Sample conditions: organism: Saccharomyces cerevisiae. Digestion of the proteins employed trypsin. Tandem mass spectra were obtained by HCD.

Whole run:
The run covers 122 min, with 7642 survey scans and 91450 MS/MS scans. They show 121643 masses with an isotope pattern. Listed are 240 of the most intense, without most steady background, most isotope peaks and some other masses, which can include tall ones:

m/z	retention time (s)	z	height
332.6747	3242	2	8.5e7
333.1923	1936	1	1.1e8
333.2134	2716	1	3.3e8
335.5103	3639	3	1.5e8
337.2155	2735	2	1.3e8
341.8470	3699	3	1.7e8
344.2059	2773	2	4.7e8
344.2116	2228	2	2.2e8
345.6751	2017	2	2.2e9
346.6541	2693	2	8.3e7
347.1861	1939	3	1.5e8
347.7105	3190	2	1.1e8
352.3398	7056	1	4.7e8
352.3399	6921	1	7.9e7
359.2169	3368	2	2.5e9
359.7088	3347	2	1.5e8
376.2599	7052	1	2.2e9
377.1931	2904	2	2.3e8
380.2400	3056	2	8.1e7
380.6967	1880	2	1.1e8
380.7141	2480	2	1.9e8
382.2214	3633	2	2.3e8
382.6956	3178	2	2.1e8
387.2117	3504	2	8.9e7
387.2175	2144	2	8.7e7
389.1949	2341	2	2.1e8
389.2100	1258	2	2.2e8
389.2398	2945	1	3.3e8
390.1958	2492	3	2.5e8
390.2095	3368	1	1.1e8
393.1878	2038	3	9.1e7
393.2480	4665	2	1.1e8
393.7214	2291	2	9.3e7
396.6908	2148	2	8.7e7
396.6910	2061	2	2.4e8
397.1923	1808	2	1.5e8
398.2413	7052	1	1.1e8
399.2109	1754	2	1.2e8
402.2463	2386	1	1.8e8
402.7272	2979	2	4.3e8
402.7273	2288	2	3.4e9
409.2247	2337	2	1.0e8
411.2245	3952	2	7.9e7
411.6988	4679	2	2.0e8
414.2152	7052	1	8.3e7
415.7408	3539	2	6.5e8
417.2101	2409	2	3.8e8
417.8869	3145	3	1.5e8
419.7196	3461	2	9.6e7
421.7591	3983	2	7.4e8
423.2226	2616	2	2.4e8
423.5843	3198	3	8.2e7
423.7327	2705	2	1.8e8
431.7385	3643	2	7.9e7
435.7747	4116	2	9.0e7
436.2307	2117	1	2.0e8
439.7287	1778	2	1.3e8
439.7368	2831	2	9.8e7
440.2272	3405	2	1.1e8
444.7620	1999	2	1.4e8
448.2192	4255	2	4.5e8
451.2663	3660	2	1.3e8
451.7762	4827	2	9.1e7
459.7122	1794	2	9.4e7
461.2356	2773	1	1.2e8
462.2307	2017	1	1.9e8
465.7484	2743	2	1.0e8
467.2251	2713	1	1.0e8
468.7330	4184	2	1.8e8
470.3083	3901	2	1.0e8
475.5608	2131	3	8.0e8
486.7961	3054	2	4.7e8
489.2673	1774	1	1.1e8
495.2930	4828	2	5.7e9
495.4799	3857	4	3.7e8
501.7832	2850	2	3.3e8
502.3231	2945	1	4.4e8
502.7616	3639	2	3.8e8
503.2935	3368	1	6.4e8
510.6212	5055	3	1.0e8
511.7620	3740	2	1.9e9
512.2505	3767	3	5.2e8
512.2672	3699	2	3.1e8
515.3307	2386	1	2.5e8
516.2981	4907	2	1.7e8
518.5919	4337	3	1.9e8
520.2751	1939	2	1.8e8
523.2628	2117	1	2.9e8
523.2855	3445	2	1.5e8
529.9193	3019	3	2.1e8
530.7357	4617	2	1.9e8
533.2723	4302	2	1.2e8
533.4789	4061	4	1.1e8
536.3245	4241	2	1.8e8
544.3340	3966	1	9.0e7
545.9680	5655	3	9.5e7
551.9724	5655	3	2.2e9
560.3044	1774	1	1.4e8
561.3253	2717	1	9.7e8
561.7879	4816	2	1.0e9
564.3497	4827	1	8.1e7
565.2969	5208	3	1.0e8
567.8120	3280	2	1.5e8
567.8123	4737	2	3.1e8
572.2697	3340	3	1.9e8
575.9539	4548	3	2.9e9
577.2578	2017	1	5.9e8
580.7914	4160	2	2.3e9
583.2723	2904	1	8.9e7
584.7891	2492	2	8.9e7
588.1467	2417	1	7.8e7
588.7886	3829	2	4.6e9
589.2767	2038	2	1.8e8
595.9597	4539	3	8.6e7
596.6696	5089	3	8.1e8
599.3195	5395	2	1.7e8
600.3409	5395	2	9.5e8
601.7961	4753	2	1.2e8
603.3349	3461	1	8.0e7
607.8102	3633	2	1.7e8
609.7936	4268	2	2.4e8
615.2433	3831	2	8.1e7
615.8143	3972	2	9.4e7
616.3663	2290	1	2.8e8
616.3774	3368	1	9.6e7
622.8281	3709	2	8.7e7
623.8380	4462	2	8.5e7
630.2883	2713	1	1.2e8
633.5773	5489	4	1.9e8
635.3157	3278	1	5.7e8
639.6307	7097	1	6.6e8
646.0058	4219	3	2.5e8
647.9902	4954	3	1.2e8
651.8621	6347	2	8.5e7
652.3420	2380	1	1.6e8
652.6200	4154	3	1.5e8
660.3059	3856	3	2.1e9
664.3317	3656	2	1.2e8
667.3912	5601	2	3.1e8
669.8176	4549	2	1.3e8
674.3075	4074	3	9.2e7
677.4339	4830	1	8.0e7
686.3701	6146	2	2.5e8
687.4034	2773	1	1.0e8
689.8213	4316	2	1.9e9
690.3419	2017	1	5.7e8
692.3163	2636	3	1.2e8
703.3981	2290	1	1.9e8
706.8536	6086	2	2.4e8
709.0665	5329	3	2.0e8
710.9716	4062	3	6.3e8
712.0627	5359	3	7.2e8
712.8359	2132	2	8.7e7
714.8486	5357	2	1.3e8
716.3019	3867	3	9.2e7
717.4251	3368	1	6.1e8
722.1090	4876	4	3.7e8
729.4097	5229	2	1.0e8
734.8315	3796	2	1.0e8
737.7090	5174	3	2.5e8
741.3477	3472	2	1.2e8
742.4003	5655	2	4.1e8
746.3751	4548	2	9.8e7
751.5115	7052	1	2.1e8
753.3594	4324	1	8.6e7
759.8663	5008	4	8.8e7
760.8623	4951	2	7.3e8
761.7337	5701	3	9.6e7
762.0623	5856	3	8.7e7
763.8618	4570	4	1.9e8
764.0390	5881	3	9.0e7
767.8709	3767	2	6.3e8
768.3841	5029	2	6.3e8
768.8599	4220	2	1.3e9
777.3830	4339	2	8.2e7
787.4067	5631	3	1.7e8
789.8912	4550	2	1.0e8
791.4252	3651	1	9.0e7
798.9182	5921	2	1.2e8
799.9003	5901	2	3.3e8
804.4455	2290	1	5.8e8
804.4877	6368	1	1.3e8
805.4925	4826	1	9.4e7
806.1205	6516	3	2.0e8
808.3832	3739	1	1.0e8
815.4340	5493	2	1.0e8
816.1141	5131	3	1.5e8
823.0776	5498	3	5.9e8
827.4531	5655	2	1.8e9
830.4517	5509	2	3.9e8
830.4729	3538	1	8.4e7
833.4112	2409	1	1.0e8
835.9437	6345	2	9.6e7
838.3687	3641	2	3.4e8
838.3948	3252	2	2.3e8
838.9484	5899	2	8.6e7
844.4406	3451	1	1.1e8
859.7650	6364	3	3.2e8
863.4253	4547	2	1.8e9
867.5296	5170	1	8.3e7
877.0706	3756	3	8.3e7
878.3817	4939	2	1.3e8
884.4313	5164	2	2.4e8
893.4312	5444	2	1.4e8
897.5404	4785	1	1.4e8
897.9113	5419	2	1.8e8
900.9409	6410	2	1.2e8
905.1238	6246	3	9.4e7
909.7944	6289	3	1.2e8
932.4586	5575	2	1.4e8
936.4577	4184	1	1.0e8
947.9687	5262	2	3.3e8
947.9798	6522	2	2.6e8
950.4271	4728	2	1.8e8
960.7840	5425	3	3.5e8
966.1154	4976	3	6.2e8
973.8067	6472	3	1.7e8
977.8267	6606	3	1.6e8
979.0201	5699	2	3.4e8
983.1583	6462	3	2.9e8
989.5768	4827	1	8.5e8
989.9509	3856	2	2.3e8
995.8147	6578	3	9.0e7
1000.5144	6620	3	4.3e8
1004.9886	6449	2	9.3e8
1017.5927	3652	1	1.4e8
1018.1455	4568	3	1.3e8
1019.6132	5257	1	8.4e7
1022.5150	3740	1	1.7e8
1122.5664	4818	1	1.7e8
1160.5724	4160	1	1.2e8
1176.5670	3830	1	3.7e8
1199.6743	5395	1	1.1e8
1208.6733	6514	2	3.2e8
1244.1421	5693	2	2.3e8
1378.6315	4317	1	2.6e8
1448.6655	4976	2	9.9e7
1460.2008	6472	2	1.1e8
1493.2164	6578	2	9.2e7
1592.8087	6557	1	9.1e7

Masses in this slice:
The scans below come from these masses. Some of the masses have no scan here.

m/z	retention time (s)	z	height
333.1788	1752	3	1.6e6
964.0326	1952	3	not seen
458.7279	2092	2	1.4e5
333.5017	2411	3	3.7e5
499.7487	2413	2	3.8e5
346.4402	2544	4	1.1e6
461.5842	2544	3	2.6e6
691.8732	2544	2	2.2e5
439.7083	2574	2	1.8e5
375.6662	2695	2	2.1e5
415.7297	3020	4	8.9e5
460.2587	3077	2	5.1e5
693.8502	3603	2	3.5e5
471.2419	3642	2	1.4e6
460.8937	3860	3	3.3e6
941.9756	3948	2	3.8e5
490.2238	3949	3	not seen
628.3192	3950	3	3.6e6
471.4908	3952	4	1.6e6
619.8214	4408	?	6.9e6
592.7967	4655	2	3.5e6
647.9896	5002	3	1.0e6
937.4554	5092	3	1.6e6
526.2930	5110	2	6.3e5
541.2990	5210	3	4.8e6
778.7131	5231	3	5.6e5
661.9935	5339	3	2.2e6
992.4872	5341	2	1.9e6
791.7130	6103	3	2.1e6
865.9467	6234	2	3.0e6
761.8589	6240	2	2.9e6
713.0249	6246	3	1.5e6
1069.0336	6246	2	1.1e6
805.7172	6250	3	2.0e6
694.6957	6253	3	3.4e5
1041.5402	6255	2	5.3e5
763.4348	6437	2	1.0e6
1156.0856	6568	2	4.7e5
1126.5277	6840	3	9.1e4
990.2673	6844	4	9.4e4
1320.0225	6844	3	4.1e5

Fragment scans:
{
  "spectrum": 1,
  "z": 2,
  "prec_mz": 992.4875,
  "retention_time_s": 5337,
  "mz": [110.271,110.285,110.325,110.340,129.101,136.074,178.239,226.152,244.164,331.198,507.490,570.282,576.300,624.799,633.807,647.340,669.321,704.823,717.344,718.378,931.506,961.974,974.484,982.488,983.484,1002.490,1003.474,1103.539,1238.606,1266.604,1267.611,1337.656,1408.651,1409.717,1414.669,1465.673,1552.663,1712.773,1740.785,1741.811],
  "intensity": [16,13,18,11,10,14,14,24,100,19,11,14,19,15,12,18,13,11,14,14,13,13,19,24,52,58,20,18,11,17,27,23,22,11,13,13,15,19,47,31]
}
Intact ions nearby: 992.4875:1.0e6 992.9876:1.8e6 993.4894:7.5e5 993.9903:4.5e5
Leading candidate: [+42.0106]-REEIFGLDTYAAGSTSPK (confidence 0.70); or other (confidence 0.30)
Fragment matches:
129.101 y1-H2O
136.074 imm Y
244.164 y2
331.198 y3
570.282 b4
576.300 y6
624.799 b10-H2O^2+
633.807 b10^2+
647.340 y7
669.321 b11^2+
717.344 b5
718.378 y8
982.488 y10
983.484 prec-H2O^2+
1002.490 b8
1103.539 b9
1238.606 a10
1266.604 b10
1267.611 y13
1337.656 b11
1408.651 b12
1414.669 y14
1465.673 b13
1740.785 b16

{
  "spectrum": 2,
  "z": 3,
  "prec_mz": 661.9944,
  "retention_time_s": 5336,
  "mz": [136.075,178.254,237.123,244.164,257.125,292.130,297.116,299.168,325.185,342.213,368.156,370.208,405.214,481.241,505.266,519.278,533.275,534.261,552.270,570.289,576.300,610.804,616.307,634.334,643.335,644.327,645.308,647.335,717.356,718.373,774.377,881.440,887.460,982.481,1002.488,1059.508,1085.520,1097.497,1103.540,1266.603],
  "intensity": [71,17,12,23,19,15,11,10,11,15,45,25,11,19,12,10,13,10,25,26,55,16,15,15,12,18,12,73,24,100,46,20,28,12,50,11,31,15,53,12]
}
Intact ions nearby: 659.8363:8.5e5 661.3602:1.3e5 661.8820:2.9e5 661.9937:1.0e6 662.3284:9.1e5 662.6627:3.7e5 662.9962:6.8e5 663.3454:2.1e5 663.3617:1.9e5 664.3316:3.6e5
Leading candidate: [+42.0106]-REEIFGLDTYAAGSTSPK (confidence 0.35); or other (confidence 0.65)
Fragment matches:
136.075 imm Y
244.164 y2
519.278 y5
552.270 b9^2+
570.289 b4
576.300 y6
647.335 y7
717.356 b5
718.373 y8
774.377 b6
881.440 y9
887.460 b7
982.481 y10
1002.488 b8
1085.520 b9-H2O
1097.497 y11
1103.540 b9
1266.603 b10

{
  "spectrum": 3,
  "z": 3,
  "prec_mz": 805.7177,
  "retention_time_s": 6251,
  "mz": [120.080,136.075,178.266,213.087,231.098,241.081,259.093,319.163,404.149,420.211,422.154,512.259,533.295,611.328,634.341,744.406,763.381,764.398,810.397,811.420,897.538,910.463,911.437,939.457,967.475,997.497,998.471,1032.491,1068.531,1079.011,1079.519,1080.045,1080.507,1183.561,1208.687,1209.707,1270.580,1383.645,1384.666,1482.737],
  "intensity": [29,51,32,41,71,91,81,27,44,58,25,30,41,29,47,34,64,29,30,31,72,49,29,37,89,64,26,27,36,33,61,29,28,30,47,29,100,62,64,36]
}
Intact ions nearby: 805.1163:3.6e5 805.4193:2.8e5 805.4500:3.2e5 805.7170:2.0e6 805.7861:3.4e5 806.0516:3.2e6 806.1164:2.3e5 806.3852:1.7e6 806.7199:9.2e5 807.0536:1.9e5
Leading candidate: [+42.0106]-DTYVQFHVLSDTGFETLTGDK (confidence 0.60); or other (confidence 0.40)
Fragment matches:
120.080 imm F
136.075 imm Y
231.098 a2
241.081 b2-H2O
259.093 b2
319.163 y3
404.149 b3-H2O
420.211 y4
422.154 b3
512.259 int VQFH
533.295 y5
634.341 y6
763.381 y7
810.397 y15^2+
910.463 y8
939.457 y17-NH3^2+
967.475 y9
997.497 y18^2+
998.471 b17^2+
1032.491 b8
1068.531 y10
1079.011 y19^2+
1079.519 y19^2+ isotope
1183.561 y11
1270.580 y12
1383.645 y13
1482.737 y14

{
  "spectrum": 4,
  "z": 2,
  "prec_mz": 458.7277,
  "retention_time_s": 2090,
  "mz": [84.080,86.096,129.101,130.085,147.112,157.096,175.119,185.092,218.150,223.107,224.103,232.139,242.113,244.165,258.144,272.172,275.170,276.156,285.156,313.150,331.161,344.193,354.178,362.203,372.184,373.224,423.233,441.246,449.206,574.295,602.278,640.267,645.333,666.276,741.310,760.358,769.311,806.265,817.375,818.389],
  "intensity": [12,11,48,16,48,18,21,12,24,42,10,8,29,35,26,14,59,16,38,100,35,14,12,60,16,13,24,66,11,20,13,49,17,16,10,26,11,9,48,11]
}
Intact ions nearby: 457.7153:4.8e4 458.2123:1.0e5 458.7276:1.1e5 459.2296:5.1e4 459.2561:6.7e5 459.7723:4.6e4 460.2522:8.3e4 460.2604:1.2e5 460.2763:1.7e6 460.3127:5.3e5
Leading candidate: VGDANSPTR (confidence 0.99)
Fragment matches:
129.101 a2
157.096 b2
175.119 y1
373.224 y3
574.295 y5
645.333 y6
760.358 y7
817.375 y8

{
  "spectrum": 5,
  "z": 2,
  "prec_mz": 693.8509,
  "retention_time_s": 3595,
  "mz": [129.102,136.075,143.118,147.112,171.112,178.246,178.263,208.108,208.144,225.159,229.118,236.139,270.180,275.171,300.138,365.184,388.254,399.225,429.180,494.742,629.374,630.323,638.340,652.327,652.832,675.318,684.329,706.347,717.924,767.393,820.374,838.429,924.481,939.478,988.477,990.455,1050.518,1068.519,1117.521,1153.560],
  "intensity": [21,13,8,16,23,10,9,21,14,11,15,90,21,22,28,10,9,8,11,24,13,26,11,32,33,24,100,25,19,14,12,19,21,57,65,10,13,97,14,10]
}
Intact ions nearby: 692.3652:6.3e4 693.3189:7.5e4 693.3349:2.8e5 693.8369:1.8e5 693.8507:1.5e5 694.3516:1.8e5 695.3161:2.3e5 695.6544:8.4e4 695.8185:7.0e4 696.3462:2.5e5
Leading candidate: VAVEPANPVEM[+15.9949]SK (confidence 0.98)
Fragment matches:
129.102 y1-H2O
143.118 a2
147.112 y1
171.112 b2
270.180 b3
399.225 b4
494.742 y9^2+
706.347 y6
820.374 y7
924.481 y9-CH4SO
988.477 y9
1117.521 y10
1153.560 b11

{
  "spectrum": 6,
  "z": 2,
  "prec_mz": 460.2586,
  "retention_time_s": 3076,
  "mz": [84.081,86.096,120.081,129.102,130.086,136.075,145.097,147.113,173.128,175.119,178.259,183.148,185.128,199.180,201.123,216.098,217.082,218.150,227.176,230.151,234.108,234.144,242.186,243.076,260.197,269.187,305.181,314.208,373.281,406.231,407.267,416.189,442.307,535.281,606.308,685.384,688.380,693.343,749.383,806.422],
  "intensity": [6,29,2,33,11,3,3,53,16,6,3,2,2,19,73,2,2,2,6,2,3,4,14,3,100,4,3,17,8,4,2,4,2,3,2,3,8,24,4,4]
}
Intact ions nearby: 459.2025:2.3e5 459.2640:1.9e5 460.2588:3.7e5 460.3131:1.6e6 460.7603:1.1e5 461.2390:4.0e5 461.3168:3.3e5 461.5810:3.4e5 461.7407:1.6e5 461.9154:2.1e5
Leading candidate: LLSAETASK (confidence 0.99)
Fragment matches:
84.081 imm K-NH3
86.096 imm L/I
129.102 y1-H2O
130.086 y1-NH3
147.113 y1
199.180 a2
227.176 b2
234.144 y2
305.181 y3
314.208 b3
406.231 y4
535.281 y5
606.308 y6
693.343 y7
806.422 y8

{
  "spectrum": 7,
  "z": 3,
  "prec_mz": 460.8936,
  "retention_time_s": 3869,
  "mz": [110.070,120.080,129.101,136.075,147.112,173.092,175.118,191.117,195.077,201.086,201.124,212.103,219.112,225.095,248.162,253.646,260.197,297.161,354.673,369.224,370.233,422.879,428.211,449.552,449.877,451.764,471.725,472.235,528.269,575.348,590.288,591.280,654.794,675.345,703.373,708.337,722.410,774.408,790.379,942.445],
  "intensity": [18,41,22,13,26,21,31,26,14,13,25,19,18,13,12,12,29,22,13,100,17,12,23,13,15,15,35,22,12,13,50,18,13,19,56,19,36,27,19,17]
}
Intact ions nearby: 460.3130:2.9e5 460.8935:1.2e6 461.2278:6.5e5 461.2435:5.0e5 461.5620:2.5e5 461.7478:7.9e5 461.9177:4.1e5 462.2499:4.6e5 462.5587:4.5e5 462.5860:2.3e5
Leading candidate: NPNLSFDSHPPR (confidence 0.99)
Fragment matches:
110.070 imm H
120.080 imm F
175.118 y1
195.077 b2-NH3
201.124 int LS
212.103 b2
253.646 y4^2+
297.161 y5^2+
354.673 y6^2+
369.224 y3
422.879 y11^3+
428.211 y7^2+
471.725 y8^2+
528.269 y9^2+
708.337 y6
942.445 y8

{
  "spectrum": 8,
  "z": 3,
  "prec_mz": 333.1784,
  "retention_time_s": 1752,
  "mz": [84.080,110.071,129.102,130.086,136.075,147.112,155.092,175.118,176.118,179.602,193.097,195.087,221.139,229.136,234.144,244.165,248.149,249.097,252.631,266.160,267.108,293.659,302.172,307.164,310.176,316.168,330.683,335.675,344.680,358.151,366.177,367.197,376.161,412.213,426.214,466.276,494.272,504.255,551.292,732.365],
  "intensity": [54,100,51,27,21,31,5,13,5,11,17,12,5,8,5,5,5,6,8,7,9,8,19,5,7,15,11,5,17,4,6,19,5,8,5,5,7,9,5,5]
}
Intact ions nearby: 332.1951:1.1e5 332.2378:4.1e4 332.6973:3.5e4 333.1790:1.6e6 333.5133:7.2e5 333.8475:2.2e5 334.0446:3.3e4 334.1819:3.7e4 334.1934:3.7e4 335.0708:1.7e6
Leading candidate: HKVEHGYK (confidence 0.99)
Fragment matches:
84.080 imm K-NH3
110.071 imm H
129.102 y1-H2O
130.086 y1-NH3
136.075 imm Y
147.112 y1
195.087 int HG
248.149 b2-H2O
249.097 int EH-H2O
252.631 y4^2+
266.160 b2
267.108 int EH
307.164 b5-H2O^2+
310.176 y2
316.168 b5^2+
335.675 b6-H2O^2+
344.680 b6^2+
358.151 int HGY
366.177 int VEH
367.197 y3
426.214 b7^2+
466.276 a4
494.272 b4
504.255 y4
732.365 y6

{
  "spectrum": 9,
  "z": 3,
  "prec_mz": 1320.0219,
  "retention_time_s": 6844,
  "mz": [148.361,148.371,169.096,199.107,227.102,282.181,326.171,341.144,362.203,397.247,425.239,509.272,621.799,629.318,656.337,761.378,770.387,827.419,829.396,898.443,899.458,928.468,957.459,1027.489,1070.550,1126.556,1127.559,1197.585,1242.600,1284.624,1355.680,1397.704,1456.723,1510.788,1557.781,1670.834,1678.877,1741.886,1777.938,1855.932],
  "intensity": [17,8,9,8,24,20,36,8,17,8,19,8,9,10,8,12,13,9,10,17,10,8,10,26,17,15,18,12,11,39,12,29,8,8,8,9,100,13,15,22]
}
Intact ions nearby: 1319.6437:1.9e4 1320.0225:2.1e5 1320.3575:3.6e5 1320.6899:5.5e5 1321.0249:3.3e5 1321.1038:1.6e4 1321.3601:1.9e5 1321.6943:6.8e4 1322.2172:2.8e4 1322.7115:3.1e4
Leading candidate: KVASNEAEQLGDLTTLANPEVVPAIISAVENQFFSQK (confidence 0.99)
Fragment matches:
169.096 int PA
199.107 int PE-CO
227.102 int PE
282.181 b3-NH3
326.171 int PEV
341.144 int NPE
362.203 y3
425.239 int PEVV
509.272 y4
621.799 b12^2+
629.318 b6
656.337 y5
770.387 b15-H2O^2+
827.419 b16-NH3^2+
829.396 b8
898.443 y7
928.468 b18^2+
957.459 b9
1027.489 y8
1070.550 b10
1126.556 y9
1127.559 b11
1197.585 y10
1242.600 b12
1284.624 y11
1355.680 b13
1397.704 y12
1456.723 b14
1510.788 y13
1557.781 b15
1670.834 b16
1678.877 y15
1741.886 b17
1777.938 y16
1855.932 b18

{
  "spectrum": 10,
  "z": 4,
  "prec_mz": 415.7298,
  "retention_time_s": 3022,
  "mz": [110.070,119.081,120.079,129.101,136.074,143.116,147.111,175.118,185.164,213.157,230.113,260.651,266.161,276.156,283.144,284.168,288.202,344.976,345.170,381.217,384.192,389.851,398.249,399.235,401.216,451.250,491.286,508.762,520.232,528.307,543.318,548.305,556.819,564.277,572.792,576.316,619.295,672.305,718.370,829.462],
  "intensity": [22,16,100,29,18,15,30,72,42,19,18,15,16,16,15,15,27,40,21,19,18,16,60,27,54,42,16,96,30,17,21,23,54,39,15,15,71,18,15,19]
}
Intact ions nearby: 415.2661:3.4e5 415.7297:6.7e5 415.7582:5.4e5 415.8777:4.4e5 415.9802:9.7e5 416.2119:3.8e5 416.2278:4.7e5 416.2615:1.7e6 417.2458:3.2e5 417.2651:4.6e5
Leading candidate: KQSGFGGQTK[+14.0157]PVFHK (confidence 0.30); or other (confidence 0.70)
Fragment matches:
110.070 imm H
120.079 b2-H2O^2+
147.111 y1
266.161 y2-H2O
284.168 y2
384.192 b4-NH3
401.216 b4
491.286 y8-NH3^2+
508.762 b10-NH3^2+
528.307 y9^2+
548.305 y10-NH3^2+
556.819 y10^2+

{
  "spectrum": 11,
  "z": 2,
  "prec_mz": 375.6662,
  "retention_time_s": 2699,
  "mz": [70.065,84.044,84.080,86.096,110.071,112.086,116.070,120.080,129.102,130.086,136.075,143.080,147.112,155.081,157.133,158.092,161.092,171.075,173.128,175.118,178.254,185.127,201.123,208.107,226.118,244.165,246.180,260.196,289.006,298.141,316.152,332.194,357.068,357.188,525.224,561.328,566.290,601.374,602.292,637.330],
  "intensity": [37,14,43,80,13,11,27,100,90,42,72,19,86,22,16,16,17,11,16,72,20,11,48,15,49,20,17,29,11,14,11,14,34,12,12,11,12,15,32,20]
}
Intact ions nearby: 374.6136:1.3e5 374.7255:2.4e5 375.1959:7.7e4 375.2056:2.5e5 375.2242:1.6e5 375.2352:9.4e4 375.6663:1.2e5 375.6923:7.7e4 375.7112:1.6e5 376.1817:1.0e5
Leading candidate: none found

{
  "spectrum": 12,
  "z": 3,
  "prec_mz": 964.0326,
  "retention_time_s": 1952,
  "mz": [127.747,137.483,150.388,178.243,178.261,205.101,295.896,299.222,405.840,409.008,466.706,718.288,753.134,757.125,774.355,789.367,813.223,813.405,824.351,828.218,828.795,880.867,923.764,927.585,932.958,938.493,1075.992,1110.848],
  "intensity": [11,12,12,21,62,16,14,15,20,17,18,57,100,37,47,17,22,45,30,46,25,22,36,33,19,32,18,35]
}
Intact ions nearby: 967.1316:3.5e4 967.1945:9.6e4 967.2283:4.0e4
Leading candidate: none found

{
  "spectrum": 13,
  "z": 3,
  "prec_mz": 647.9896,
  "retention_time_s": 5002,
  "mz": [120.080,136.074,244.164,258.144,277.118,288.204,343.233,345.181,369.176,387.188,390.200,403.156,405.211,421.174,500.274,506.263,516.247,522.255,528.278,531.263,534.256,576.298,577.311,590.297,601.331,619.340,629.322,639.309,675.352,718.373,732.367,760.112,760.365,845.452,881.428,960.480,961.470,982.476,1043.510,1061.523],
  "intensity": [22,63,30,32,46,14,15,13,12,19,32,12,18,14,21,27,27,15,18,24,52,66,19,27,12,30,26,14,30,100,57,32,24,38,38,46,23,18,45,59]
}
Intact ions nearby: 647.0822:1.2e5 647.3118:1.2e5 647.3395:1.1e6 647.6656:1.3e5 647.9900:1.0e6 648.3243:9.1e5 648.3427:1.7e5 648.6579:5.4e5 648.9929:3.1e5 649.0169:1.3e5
Leading candidate: REEIFGLDTYAAGSTSPK (confidence 0.99)
Fragment matches:
120.080 imm F
136.074 imm Y
244.164 y2
387.188 int GLDT
390.200 int EIF
522.255 b9-H2O^2+
528.278 b4
531.263 b9^2+
576.298 y6
629.322 y7-H2O
639.309 b11-H2O^2+
675.352 b5
718.373 y8
732.367 b6
845.452 b7
881.428 y9
960.480 b8
982.476 y10
1043.510 b9-H2O
1061.523 b9

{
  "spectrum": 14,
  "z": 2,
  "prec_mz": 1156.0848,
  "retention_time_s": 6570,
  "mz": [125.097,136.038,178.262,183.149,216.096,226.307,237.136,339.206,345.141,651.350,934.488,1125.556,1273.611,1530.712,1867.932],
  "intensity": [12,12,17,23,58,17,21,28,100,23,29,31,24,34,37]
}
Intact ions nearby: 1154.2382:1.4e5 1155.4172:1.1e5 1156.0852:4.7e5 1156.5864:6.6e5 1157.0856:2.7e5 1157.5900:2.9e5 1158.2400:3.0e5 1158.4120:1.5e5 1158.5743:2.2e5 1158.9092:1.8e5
Leading candidate: TNEVPLQGSIFNFNVLDEFK (confidence 0.60); or other (confidence 0.40)
Fragment matches:
216.096 b2
345.141 b3
934.488 y16^2+
1125.556 y9
1867.932 y16

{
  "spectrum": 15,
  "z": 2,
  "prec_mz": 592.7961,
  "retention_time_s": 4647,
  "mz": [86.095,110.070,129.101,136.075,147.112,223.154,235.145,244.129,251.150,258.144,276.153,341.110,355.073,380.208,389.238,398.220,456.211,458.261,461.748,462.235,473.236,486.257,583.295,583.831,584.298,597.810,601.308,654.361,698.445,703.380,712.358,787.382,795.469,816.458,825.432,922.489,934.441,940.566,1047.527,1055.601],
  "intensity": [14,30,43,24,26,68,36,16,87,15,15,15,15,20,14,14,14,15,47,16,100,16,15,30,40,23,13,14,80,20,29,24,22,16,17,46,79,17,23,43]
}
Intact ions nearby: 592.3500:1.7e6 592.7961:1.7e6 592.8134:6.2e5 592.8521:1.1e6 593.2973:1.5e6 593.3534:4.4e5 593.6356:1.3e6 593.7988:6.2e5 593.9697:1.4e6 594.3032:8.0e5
Leading candidate: HLFWQPNDK (confidence 0.99)
Fragment matches:
86.095 imm L/I
110.070 imm H
129.101 y1-H2O
147.112 y1
223.154 a2
244.129 y2-H2O
251.150 b2
380.208 b3-H2O
398.220 b3
456.211 y4-NH3
462.235 b7^2+
473.236 y4
584.298 b4
712.358 b5
787.382 y6
934.441 y7
1047.527 y8
Apparently also in the isolation window: KDEIPVLLEK/2 at m/z 592.35, with y2 276.153, y3 389.238, b4 486.257, y6 698.445, y9 1055.601

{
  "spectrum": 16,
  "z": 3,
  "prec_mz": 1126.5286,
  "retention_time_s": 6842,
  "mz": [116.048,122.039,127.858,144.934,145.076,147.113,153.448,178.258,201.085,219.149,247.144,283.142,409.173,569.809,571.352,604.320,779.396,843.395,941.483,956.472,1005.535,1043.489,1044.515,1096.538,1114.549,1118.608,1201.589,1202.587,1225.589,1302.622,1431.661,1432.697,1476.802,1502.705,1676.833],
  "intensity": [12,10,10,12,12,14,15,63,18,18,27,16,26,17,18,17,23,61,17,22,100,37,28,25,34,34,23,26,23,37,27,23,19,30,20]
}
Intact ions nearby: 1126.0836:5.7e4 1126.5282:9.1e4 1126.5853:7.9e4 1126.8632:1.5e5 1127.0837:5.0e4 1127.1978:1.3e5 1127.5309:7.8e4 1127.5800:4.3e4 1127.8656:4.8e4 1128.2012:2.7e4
Leading candidate: ASAFSALTTM[+15.9949]VEYATDTVAETSASISTFVM[+15.9949]DK (confidence 0.90)
Fragment matches:
147.113 y1
409.173 y3
779.396 y7-CH4SO
843.395 y7
956.472 y8
1043.489 y9
1096.538 b11
1114.549 y10
1201.589 y11
1202.587 y11 isotope
1225.589 b12
1302.622 y12
1431.661 y13
1502.705 y14

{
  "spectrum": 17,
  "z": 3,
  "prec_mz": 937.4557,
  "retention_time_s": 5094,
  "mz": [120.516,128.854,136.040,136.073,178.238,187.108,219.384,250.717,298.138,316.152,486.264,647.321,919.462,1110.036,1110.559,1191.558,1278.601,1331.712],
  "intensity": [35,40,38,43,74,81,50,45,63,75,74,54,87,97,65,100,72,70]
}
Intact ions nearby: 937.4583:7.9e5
Leading candidate: no reliable match

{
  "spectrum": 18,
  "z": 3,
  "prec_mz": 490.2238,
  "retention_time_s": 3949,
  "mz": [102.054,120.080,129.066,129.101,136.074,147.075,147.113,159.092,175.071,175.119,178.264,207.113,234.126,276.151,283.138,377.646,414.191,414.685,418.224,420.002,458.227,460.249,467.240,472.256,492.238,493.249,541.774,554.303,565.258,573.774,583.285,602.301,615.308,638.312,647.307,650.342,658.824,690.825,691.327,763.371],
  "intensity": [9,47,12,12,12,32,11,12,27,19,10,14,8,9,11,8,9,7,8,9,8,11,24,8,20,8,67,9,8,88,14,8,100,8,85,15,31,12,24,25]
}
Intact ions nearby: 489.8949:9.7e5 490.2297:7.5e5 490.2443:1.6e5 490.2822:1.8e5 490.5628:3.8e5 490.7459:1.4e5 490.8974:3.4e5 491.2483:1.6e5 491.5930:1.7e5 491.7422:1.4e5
Leading candidate: unknown

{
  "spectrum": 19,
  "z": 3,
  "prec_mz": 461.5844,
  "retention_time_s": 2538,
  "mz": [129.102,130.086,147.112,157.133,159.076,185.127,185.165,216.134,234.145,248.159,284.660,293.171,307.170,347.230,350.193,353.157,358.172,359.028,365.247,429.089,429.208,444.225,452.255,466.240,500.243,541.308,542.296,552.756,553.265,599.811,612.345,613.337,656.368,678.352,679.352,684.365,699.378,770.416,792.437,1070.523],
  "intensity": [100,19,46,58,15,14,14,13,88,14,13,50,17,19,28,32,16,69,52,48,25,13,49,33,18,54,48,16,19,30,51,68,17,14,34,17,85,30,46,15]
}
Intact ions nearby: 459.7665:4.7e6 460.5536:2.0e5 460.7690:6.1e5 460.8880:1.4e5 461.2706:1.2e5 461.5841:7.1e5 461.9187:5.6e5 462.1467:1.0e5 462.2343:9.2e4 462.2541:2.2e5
Leading candidate: ALKNDAASAGHISK (confidence 0.99)
Fragment matches:
129.102 y1-H2O
130.086 y1-NH3
147.112 y1
157.133 a2
159.076 int AS
185.127 b2
216.134 y2-H2O
234.145 y2
307.170 b6^2+
347.230 y3
350.193 y7^2+
353.157 int SAGH
358.172 int KND
429.208 int KNDA
541.308 y5
542.296 b5
599.811 y12^2+
612.345 y6
613.337 b6
656.368 a7
684.365 b7
699.378 y7
770.416 y8
1070.523 y11

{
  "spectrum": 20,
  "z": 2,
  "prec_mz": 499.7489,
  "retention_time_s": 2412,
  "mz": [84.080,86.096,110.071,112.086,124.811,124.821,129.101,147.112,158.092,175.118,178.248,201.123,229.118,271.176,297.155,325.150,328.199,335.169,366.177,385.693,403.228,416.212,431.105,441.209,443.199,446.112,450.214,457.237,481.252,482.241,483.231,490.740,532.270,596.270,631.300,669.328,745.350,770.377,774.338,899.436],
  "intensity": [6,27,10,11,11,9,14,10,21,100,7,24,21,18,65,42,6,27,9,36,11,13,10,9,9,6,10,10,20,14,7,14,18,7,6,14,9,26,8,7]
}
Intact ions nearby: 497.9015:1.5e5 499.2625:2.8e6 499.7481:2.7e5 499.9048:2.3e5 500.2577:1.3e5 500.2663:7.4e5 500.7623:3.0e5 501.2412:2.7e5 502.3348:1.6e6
Leading candidate: VETHEIDR (confidence 0.99)
Fragment matches:
86.096 imm L/I
110.071 imm H
112.086 imm R-NH3
158.092 y1-NH3
175.118 y1
201.123 a2
229.118 b2
335.169 y5^2+
385.693 y6^2+
403.228 y3
441.209 y7-H2O^2+
450.214 y7^2+
490.740 prec-H2O^2+
532.270 y4
596.270 b5
669.328 y5
770.377 y6
899.436 y7

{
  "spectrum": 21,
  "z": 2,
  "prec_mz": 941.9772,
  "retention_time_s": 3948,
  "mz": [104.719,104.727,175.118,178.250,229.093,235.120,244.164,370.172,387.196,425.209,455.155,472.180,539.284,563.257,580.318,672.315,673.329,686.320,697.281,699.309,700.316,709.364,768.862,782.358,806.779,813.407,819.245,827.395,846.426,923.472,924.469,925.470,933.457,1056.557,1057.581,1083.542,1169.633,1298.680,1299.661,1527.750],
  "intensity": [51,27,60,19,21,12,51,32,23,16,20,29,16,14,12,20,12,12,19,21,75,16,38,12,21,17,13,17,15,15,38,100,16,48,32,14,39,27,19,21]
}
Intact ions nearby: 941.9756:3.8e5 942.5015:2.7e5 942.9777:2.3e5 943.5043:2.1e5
Leading candidate: NNQDLELLPHEQAHPK (confidence 0.98)
Fragment matches:
229.093 b2
244.164 y2
455.155 b4-NH3
472.180 b4
563.257 int PHEQA
580.318 y5
697.281 b6-NH3
700.316 int PHEQAH
709.364 y6
827.395 b7
846.426 y7
925.470 y8-H2O
933.457 prec-NH3^2+
1056.557 y9
1169.633 y10
1298.680 y11

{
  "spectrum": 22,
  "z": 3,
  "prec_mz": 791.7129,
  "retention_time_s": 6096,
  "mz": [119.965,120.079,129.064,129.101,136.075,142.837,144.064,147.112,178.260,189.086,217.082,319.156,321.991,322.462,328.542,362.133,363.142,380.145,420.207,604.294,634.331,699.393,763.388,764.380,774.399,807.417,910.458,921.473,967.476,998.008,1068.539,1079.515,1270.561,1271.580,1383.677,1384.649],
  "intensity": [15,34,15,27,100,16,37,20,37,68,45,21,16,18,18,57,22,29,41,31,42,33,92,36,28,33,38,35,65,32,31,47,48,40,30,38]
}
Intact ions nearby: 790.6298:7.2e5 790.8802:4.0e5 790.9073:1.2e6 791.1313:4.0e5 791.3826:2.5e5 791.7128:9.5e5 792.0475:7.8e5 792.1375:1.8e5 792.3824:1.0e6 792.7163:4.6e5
Leading candidate: DTYVQFHVLSDTGFETLTGDK (confidence 0.99)
Fragment matches:
120.079 imm F
129.101 y1-H2O
136.075 imm Y
147.112 y1
189.086 a2
217.082 b2
319.156 y3
362.133 b3-H2O
380.145 b3
420.207 y4
634.331 y6
763.388 y7
910.458 y8
967.476 y9
1068.539 y10
1270.561 y12
1383.677 y13

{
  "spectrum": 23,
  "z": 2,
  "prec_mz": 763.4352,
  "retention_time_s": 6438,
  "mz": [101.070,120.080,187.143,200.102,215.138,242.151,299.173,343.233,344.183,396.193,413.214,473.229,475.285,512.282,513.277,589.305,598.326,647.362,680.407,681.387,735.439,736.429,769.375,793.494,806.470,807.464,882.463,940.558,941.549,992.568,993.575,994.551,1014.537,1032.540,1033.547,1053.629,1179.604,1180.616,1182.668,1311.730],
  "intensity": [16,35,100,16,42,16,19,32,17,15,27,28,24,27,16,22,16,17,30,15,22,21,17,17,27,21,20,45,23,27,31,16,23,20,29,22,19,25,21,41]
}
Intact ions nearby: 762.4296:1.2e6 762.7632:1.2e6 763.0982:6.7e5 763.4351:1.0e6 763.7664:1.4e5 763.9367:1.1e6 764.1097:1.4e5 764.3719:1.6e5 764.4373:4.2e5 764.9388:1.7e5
Leading candidate: TIEEIFLHSLPVK (confidence 0.99)
Fragment matches:
120.080 imm F
187.143 a2
215.138 b2
343.233 y3
344.183 b3
473.229 b4
647.362 y11-H2O^2+
680.407 y6
681.387 b12-H2O^2+
793.494 y7
940.558 y8
1053.629 y9
1182.668 y10
1311.730 y11

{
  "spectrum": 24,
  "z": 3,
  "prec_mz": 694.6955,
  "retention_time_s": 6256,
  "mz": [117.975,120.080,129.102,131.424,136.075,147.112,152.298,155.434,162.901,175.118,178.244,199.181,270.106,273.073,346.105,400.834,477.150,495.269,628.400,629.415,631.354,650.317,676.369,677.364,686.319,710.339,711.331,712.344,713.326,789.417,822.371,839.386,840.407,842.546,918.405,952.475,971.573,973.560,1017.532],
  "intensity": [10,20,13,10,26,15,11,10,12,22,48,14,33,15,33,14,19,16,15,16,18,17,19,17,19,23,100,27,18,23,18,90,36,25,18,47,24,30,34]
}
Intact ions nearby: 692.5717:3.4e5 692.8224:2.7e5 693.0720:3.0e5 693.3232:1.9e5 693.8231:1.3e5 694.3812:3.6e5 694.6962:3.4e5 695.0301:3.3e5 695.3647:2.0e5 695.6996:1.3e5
Leading candidate: LISM[+15.9949]GLSAVEIIQGYNMAR (confidence 0.90)
Fragment matches:
136.075 imm Y
175.118 y1
199.181 a2
631.354 b6
711.331 y6
789.417 b8
822.371 y7-NH3
839.386 y7
952.475 y8
1017.532 b10

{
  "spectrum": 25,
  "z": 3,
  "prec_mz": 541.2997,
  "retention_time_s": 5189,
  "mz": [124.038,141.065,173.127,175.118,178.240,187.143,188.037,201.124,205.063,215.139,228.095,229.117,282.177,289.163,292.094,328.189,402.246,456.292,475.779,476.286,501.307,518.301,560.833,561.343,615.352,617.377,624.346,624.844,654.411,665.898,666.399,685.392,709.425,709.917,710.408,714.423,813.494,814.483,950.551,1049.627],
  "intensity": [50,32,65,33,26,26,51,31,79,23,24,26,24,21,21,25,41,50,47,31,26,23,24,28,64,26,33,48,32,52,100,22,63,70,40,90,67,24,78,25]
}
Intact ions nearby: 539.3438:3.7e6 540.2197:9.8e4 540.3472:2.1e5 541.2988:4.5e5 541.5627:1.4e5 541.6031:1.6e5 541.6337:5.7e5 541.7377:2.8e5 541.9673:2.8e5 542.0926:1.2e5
Leading candidate: GM[+15.9949]SPLAVHVVNVLGGR (confidence 0.99)
Fragment matches:
141.065 b2-CH4SO
175.118 y1
205.063 b2
228.095 b3-CH4SO
289.163 y3
292.094 b3
402.246 y4
475.779 y9^2+
501.307 y5
560.833 y11^2+
615.352 y6
617.377 y12^2+
665.898 y13^2+
709.425 y14^2+
714.423 y7
813.494 y8
950.551 y9
1049.627 y10

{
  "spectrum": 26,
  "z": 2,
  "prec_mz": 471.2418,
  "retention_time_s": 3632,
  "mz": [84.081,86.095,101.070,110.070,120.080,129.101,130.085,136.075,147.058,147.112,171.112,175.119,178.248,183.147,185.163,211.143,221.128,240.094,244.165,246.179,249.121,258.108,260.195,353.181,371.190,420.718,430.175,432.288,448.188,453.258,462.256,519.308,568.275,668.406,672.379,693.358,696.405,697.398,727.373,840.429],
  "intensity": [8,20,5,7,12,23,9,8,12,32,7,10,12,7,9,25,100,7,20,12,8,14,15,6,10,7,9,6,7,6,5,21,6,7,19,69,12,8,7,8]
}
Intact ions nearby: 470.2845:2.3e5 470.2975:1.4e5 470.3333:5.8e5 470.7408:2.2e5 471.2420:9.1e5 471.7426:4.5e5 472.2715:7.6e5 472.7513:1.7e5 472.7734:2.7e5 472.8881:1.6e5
Leading candidate: TFC[+71.0371]SSVVK (confidence 0.90)
Fragment matches:
84.081 imm K-NH3
120.080 imm F
129.101 y1-H2O
130.085 y1-NH3
147.112 y1
221.128 a2
246.179 y2
249.121 b2
420.718 y7^2+
432.288 y4
448.188 int C[+71.0371]SSV
519.308 y5
693.358 y6
840.429 y7

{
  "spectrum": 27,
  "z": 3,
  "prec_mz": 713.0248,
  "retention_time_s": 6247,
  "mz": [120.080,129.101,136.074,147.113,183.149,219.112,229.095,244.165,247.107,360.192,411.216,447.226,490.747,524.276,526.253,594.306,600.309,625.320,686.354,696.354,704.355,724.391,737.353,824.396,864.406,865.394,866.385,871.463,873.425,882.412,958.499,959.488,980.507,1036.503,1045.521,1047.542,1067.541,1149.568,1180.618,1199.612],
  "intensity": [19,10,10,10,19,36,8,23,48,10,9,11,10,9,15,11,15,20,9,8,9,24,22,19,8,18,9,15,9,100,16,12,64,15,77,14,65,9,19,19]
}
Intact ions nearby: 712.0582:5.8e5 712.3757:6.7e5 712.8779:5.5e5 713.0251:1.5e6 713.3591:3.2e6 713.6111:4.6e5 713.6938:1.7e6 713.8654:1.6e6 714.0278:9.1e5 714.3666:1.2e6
Leading candidate: KGNFFSSNPISSFVVDTYK (confidence 0.99)
Fragment matches:
120.080 imm F
129.101 y1-H2O
136.074 imm Y
147.113 y1
526.253 y4
594.306 b5
625.320 y5
724.391 y6
864.406 b8-H2O
865.394 b8-NH3
871.463 y7
882.412 b8
958.499 y8
1045.521 y9

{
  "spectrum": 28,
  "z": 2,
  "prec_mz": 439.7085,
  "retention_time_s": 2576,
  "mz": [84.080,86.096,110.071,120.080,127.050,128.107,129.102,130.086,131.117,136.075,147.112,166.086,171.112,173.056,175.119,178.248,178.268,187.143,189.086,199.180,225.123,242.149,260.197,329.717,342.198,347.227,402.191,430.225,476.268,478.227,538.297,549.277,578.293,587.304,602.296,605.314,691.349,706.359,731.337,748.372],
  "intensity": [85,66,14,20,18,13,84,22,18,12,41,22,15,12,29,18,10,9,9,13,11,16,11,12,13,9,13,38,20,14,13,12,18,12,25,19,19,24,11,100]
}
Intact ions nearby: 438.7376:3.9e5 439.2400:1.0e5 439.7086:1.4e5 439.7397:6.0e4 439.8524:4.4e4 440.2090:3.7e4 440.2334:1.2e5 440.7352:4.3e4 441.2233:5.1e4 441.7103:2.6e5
Leading candidate: GDTEESLK (confidence 0.99)
Fragment matches:
84.080 imm K-NH3
86.096 imm L/I
129.102 y1-H2O
130.086 y1-NH3
147.112 y1
173.056 b2
260.197 y2
347.227 y3
402.191 y7-H2O^2+
476.268 y4
587.304 y5-H2O
605.314 y5
706.359 y6

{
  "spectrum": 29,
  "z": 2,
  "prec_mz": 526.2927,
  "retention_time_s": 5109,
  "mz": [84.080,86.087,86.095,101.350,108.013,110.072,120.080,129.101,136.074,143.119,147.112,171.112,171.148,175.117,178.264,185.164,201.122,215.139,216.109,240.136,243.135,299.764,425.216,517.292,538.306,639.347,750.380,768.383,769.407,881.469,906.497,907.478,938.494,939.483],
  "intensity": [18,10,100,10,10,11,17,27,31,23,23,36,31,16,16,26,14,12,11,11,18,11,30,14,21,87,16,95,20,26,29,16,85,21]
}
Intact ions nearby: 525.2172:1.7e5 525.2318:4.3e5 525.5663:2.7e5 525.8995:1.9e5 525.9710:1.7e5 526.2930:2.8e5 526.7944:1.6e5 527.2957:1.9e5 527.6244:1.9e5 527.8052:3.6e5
Leading candidate: LGLETLYSR (confidence 0.99)
Fragment matches:
86.095 imm L/I
136.074 imm Y
143.119 a2
171.112 b2
175.117 y1
215.139 int TL
243.135 int LE
425.216 y3
517.292 prec-H2O^2+
538.306 y4
639.347 y5
750.380 y6-H2O
768.383 y6
881.469 y7
938.494 y8

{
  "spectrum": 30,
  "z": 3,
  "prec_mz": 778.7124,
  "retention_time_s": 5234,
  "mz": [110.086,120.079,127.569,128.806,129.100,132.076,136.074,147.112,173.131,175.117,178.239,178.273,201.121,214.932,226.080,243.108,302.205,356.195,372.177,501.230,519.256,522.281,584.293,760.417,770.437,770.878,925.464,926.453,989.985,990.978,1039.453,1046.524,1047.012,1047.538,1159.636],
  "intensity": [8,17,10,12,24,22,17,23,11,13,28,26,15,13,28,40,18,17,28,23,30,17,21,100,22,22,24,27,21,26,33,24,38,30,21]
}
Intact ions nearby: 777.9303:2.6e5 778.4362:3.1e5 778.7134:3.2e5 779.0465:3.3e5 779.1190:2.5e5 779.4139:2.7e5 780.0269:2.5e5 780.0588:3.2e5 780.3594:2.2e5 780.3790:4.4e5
Leading candidate: NQLESYAFTLKN[+0.9840]SVSENNFK (confidence 0.35); or NQLESYAFTLKNSVSEN[+0.9840]NFK (confidence 0.30); or NQLESYAFTLKNSVSENN[+0.9840]FK (confidence 0.20); or other (confidence 0.15)
Fragment matches under the best match:
120.079 imm F
136.074 imm Y
147.112 y1
226.080 b2-NH3
243.108 b2
356.195 b3
584.293 y10^2+
925.464 y16^2+
989.985 y17^2+
1039.453 y9
1046.524 y18^2+

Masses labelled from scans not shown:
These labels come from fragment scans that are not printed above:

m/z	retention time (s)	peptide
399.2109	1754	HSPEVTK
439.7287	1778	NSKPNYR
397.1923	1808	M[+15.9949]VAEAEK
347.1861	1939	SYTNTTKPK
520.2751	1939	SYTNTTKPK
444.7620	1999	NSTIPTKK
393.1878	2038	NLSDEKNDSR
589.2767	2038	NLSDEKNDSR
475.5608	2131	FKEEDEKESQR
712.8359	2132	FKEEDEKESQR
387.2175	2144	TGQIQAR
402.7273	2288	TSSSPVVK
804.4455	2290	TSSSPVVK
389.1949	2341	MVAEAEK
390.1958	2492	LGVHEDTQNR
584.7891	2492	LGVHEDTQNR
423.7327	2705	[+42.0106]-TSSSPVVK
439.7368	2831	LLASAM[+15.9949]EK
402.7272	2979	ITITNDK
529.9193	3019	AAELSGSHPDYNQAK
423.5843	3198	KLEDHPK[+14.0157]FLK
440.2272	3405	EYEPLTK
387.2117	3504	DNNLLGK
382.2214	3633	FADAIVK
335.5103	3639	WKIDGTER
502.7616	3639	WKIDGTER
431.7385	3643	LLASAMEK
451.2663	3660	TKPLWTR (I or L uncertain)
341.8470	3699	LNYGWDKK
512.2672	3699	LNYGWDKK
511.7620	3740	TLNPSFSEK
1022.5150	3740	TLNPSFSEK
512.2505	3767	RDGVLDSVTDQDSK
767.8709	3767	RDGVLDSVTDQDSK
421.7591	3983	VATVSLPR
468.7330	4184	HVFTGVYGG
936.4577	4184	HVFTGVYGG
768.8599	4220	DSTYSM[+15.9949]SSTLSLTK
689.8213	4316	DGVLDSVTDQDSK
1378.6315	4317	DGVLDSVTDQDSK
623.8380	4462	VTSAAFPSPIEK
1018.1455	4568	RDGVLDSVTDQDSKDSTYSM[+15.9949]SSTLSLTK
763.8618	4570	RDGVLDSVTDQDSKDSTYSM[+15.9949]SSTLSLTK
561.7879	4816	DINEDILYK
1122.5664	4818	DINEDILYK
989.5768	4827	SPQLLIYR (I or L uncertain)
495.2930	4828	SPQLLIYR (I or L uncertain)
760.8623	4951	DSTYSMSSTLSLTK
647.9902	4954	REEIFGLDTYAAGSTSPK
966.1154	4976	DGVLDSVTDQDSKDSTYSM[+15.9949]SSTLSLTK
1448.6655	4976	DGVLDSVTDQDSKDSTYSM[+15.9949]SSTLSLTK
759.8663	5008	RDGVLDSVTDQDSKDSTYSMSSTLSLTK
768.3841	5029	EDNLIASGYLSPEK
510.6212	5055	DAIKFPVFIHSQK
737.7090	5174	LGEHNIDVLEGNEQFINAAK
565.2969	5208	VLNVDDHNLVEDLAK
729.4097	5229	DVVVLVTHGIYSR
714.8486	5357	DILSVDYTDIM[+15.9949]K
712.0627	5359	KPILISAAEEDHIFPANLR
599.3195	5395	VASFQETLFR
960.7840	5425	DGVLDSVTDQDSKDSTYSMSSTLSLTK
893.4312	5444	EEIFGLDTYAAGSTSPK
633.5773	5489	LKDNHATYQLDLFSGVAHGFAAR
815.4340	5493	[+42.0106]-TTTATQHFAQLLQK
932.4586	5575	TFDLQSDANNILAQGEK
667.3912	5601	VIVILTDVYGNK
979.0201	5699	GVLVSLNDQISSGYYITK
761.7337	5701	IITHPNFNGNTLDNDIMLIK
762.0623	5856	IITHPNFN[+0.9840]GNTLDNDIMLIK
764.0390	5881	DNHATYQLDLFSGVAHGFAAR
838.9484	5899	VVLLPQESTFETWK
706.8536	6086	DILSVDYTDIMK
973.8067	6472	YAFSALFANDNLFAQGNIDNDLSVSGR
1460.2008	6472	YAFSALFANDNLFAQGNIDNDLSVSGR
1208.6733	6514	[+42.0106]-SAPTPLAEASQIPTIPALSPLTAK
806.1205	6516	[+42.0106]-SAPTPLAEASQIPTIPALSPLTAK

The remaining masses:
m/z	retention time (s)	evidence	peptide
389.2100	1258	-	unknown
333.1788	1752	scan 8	HKVEHGYK
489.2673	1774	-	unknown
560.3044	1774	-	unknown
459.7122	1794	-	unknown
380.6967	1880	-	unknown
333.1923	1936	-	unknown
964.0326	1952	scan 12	unknown
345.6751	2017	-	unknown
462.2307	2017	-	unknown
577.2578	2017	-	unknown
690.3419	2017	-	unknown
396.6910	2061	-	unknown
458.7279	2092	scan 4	VGDANSPTR
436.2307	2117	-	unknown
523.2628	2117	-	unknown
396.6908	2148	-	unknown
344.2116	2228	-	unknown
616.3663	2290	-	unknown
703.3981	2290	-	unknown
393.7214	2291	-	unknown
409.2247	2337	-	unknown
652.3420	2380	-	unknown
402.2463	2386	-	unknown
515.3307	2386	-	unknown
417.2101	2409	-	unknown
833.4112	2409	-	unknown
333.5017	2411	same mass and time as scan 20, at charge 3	VETHEIDR
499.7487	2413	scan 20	VETHEIDR
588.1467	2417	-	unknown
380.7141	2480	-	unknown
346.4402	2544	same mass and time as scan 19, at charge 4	ALKNDAASAGHISK
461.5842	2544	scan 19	ALKNDAASAGHISK
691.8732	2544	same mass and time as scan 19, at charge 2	ALKNDAASAGHISK
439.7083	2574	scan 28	GDTEESLK
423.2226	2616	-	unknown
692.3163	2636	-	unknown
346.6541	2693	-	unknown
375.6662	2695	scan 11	unknown
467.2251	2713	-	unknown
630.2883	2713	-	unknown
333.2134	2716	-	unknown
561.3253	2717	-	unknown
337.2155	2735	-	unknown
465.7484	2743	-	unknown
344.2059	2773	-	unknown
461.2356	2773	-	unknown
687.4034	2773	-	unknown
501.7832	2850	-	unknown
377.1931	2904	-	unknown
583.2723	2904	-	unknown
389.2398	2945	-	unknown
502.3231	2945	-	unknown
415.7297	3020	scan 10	KQSGFGGQTK[+14.0157]PVFHK (only a guess)
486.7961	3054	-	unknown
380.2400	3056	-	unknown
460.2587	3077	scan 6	LLSAETASK
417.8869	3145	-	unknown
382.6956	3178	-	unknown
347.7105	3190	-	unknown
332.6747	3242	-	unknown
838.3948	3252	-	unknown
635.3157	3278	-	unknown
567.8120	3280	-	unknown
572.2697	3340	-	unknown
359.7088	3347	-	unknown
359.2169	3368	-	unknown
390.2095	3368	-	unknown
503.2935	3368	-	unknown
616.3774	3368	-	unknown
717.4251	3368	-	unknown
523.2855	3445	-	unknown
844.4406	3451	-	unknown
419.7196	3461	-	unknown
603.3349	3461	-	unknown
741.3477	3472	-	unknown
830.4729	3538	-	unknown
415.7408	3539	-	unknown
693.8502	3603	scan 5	VAVEPANPVEM[+15.9949]SK
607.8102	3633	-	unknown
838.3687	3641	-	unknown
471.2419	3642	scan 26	TFC[+71.0371]SSVVK
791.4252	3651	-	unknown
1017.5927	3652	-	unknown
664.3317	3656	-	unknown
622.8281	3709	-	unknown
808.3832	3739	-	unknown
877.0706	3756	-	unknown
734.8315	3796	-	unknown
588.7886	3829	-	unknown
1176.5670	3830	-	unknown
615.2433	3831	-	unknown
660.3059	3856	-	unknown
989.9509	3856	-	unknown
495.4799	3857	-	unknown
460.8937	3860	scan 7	NPNLSFDSHPPR
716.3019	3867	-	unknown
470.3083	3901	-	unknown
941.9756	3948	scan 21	NNQDLELLPHEQAHPK
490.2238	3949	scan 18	unknown
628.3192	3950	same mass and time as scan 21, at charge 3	NNQDLELLPHEQAHPK
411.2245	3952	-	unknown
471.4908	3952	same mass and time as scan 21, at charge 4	NNQDLELLPHEQAHPK
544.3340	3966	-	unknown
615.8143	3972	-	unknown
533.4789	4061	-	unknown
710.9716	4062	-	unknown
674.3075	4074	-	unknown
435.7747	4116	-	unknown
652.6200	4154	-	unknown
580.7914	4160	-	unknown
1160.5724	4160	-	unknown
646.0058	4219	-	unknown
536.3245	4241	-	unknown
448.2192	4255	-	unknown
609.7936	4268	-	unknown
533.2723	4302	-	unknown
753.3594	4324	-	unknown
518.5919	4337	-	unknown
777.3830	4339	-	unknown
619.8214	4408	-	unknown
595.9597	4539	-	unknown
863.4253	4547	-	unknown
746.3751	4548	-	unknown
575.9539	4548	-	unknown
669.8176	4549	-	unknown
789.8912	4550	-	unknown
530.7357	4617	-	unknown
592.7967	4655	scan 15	HLFWQPNDK
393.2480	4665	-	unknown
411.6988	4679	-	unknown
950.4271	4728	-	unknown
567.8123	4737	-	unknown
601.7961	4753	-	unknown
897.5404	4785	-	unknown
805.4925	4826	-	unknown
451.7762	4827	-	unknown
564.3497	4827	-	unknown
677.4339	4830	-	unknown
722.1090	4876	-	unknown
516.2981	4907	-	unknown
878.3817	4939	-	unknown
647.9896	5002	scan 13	REEIFGLDTYAAGSTSPK
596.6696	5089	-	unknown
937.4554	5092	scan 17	unknown
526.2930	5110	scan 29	LGLETLYSR
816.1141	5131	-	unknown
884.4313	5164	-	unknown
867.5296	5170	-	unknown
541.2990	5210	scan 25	GM[+15.9949]SPLAVHVVNVLGGR
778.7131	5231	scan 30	NQLESYAFTLKN[+0.9840]SVSENNFK (site uncertain)
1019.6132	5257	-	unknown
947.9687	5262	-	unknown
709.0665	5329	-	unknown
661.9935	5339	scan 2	[+42.0106]-REEIFGLDTYAAGSTSPK (only a guess)
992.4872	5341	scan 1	[+42.0106]-REEIFGLDTYAAGSTSPK (uncertain)
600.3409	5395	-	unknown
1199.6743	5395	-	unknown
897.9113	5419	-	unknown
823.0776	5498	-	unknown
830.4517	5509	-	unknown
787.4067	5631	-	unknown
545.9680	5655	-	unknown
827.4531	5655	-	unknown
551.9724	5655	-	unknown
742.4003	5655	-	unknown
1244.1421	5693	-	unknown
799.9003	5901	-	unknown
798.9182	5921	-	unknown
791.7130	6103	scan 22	DTYVQFHVLSDTGFETLTGDK
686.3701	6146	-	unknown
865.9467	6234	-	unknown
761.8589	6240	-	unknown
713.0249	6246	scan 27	KGNFFSSNPISSFVVDTYK
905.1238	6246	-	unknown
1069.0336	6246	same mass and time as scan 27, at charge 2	KGNFFSSNPISSFVVDTYK
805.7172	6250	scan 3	[+42.0106]-DTYVQFHVLSDTGFETLTGDK (uncertain)
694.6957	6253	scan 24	LISM[+15.9949]GLSAVEIIQGYNMAR
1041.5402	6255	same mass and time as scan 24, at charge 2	LISM[+15.9949]GLSAVEIIQGYNMAR
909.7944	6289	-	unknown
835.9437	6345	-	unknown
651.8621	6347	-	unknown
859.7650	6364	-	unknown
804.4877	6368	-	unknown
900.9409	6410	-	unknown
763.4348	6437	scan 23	TIEEIFLHSLPVK
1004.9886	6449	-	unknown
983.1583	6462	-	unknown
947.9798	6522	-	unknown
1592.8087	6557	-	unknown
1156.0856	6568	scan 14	TNEVPLQGSIFNFNVLDEFK (uncertain)
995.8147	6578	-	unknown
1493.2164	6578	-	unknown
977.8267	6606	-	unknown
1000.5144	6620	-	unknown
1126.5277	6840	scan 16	ASAFSALTTM[+15.9949]VEYATDTVAETSASISTFVM[+15.9949]DK
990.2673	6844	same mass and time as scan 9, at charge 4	KVASNEAEQLGDLTTLANPEVVPAIISAVENQFFSQK
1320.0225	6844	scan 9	KVASNEAEQLGDLTTLANPEVVPAIISAVENQFFSQK
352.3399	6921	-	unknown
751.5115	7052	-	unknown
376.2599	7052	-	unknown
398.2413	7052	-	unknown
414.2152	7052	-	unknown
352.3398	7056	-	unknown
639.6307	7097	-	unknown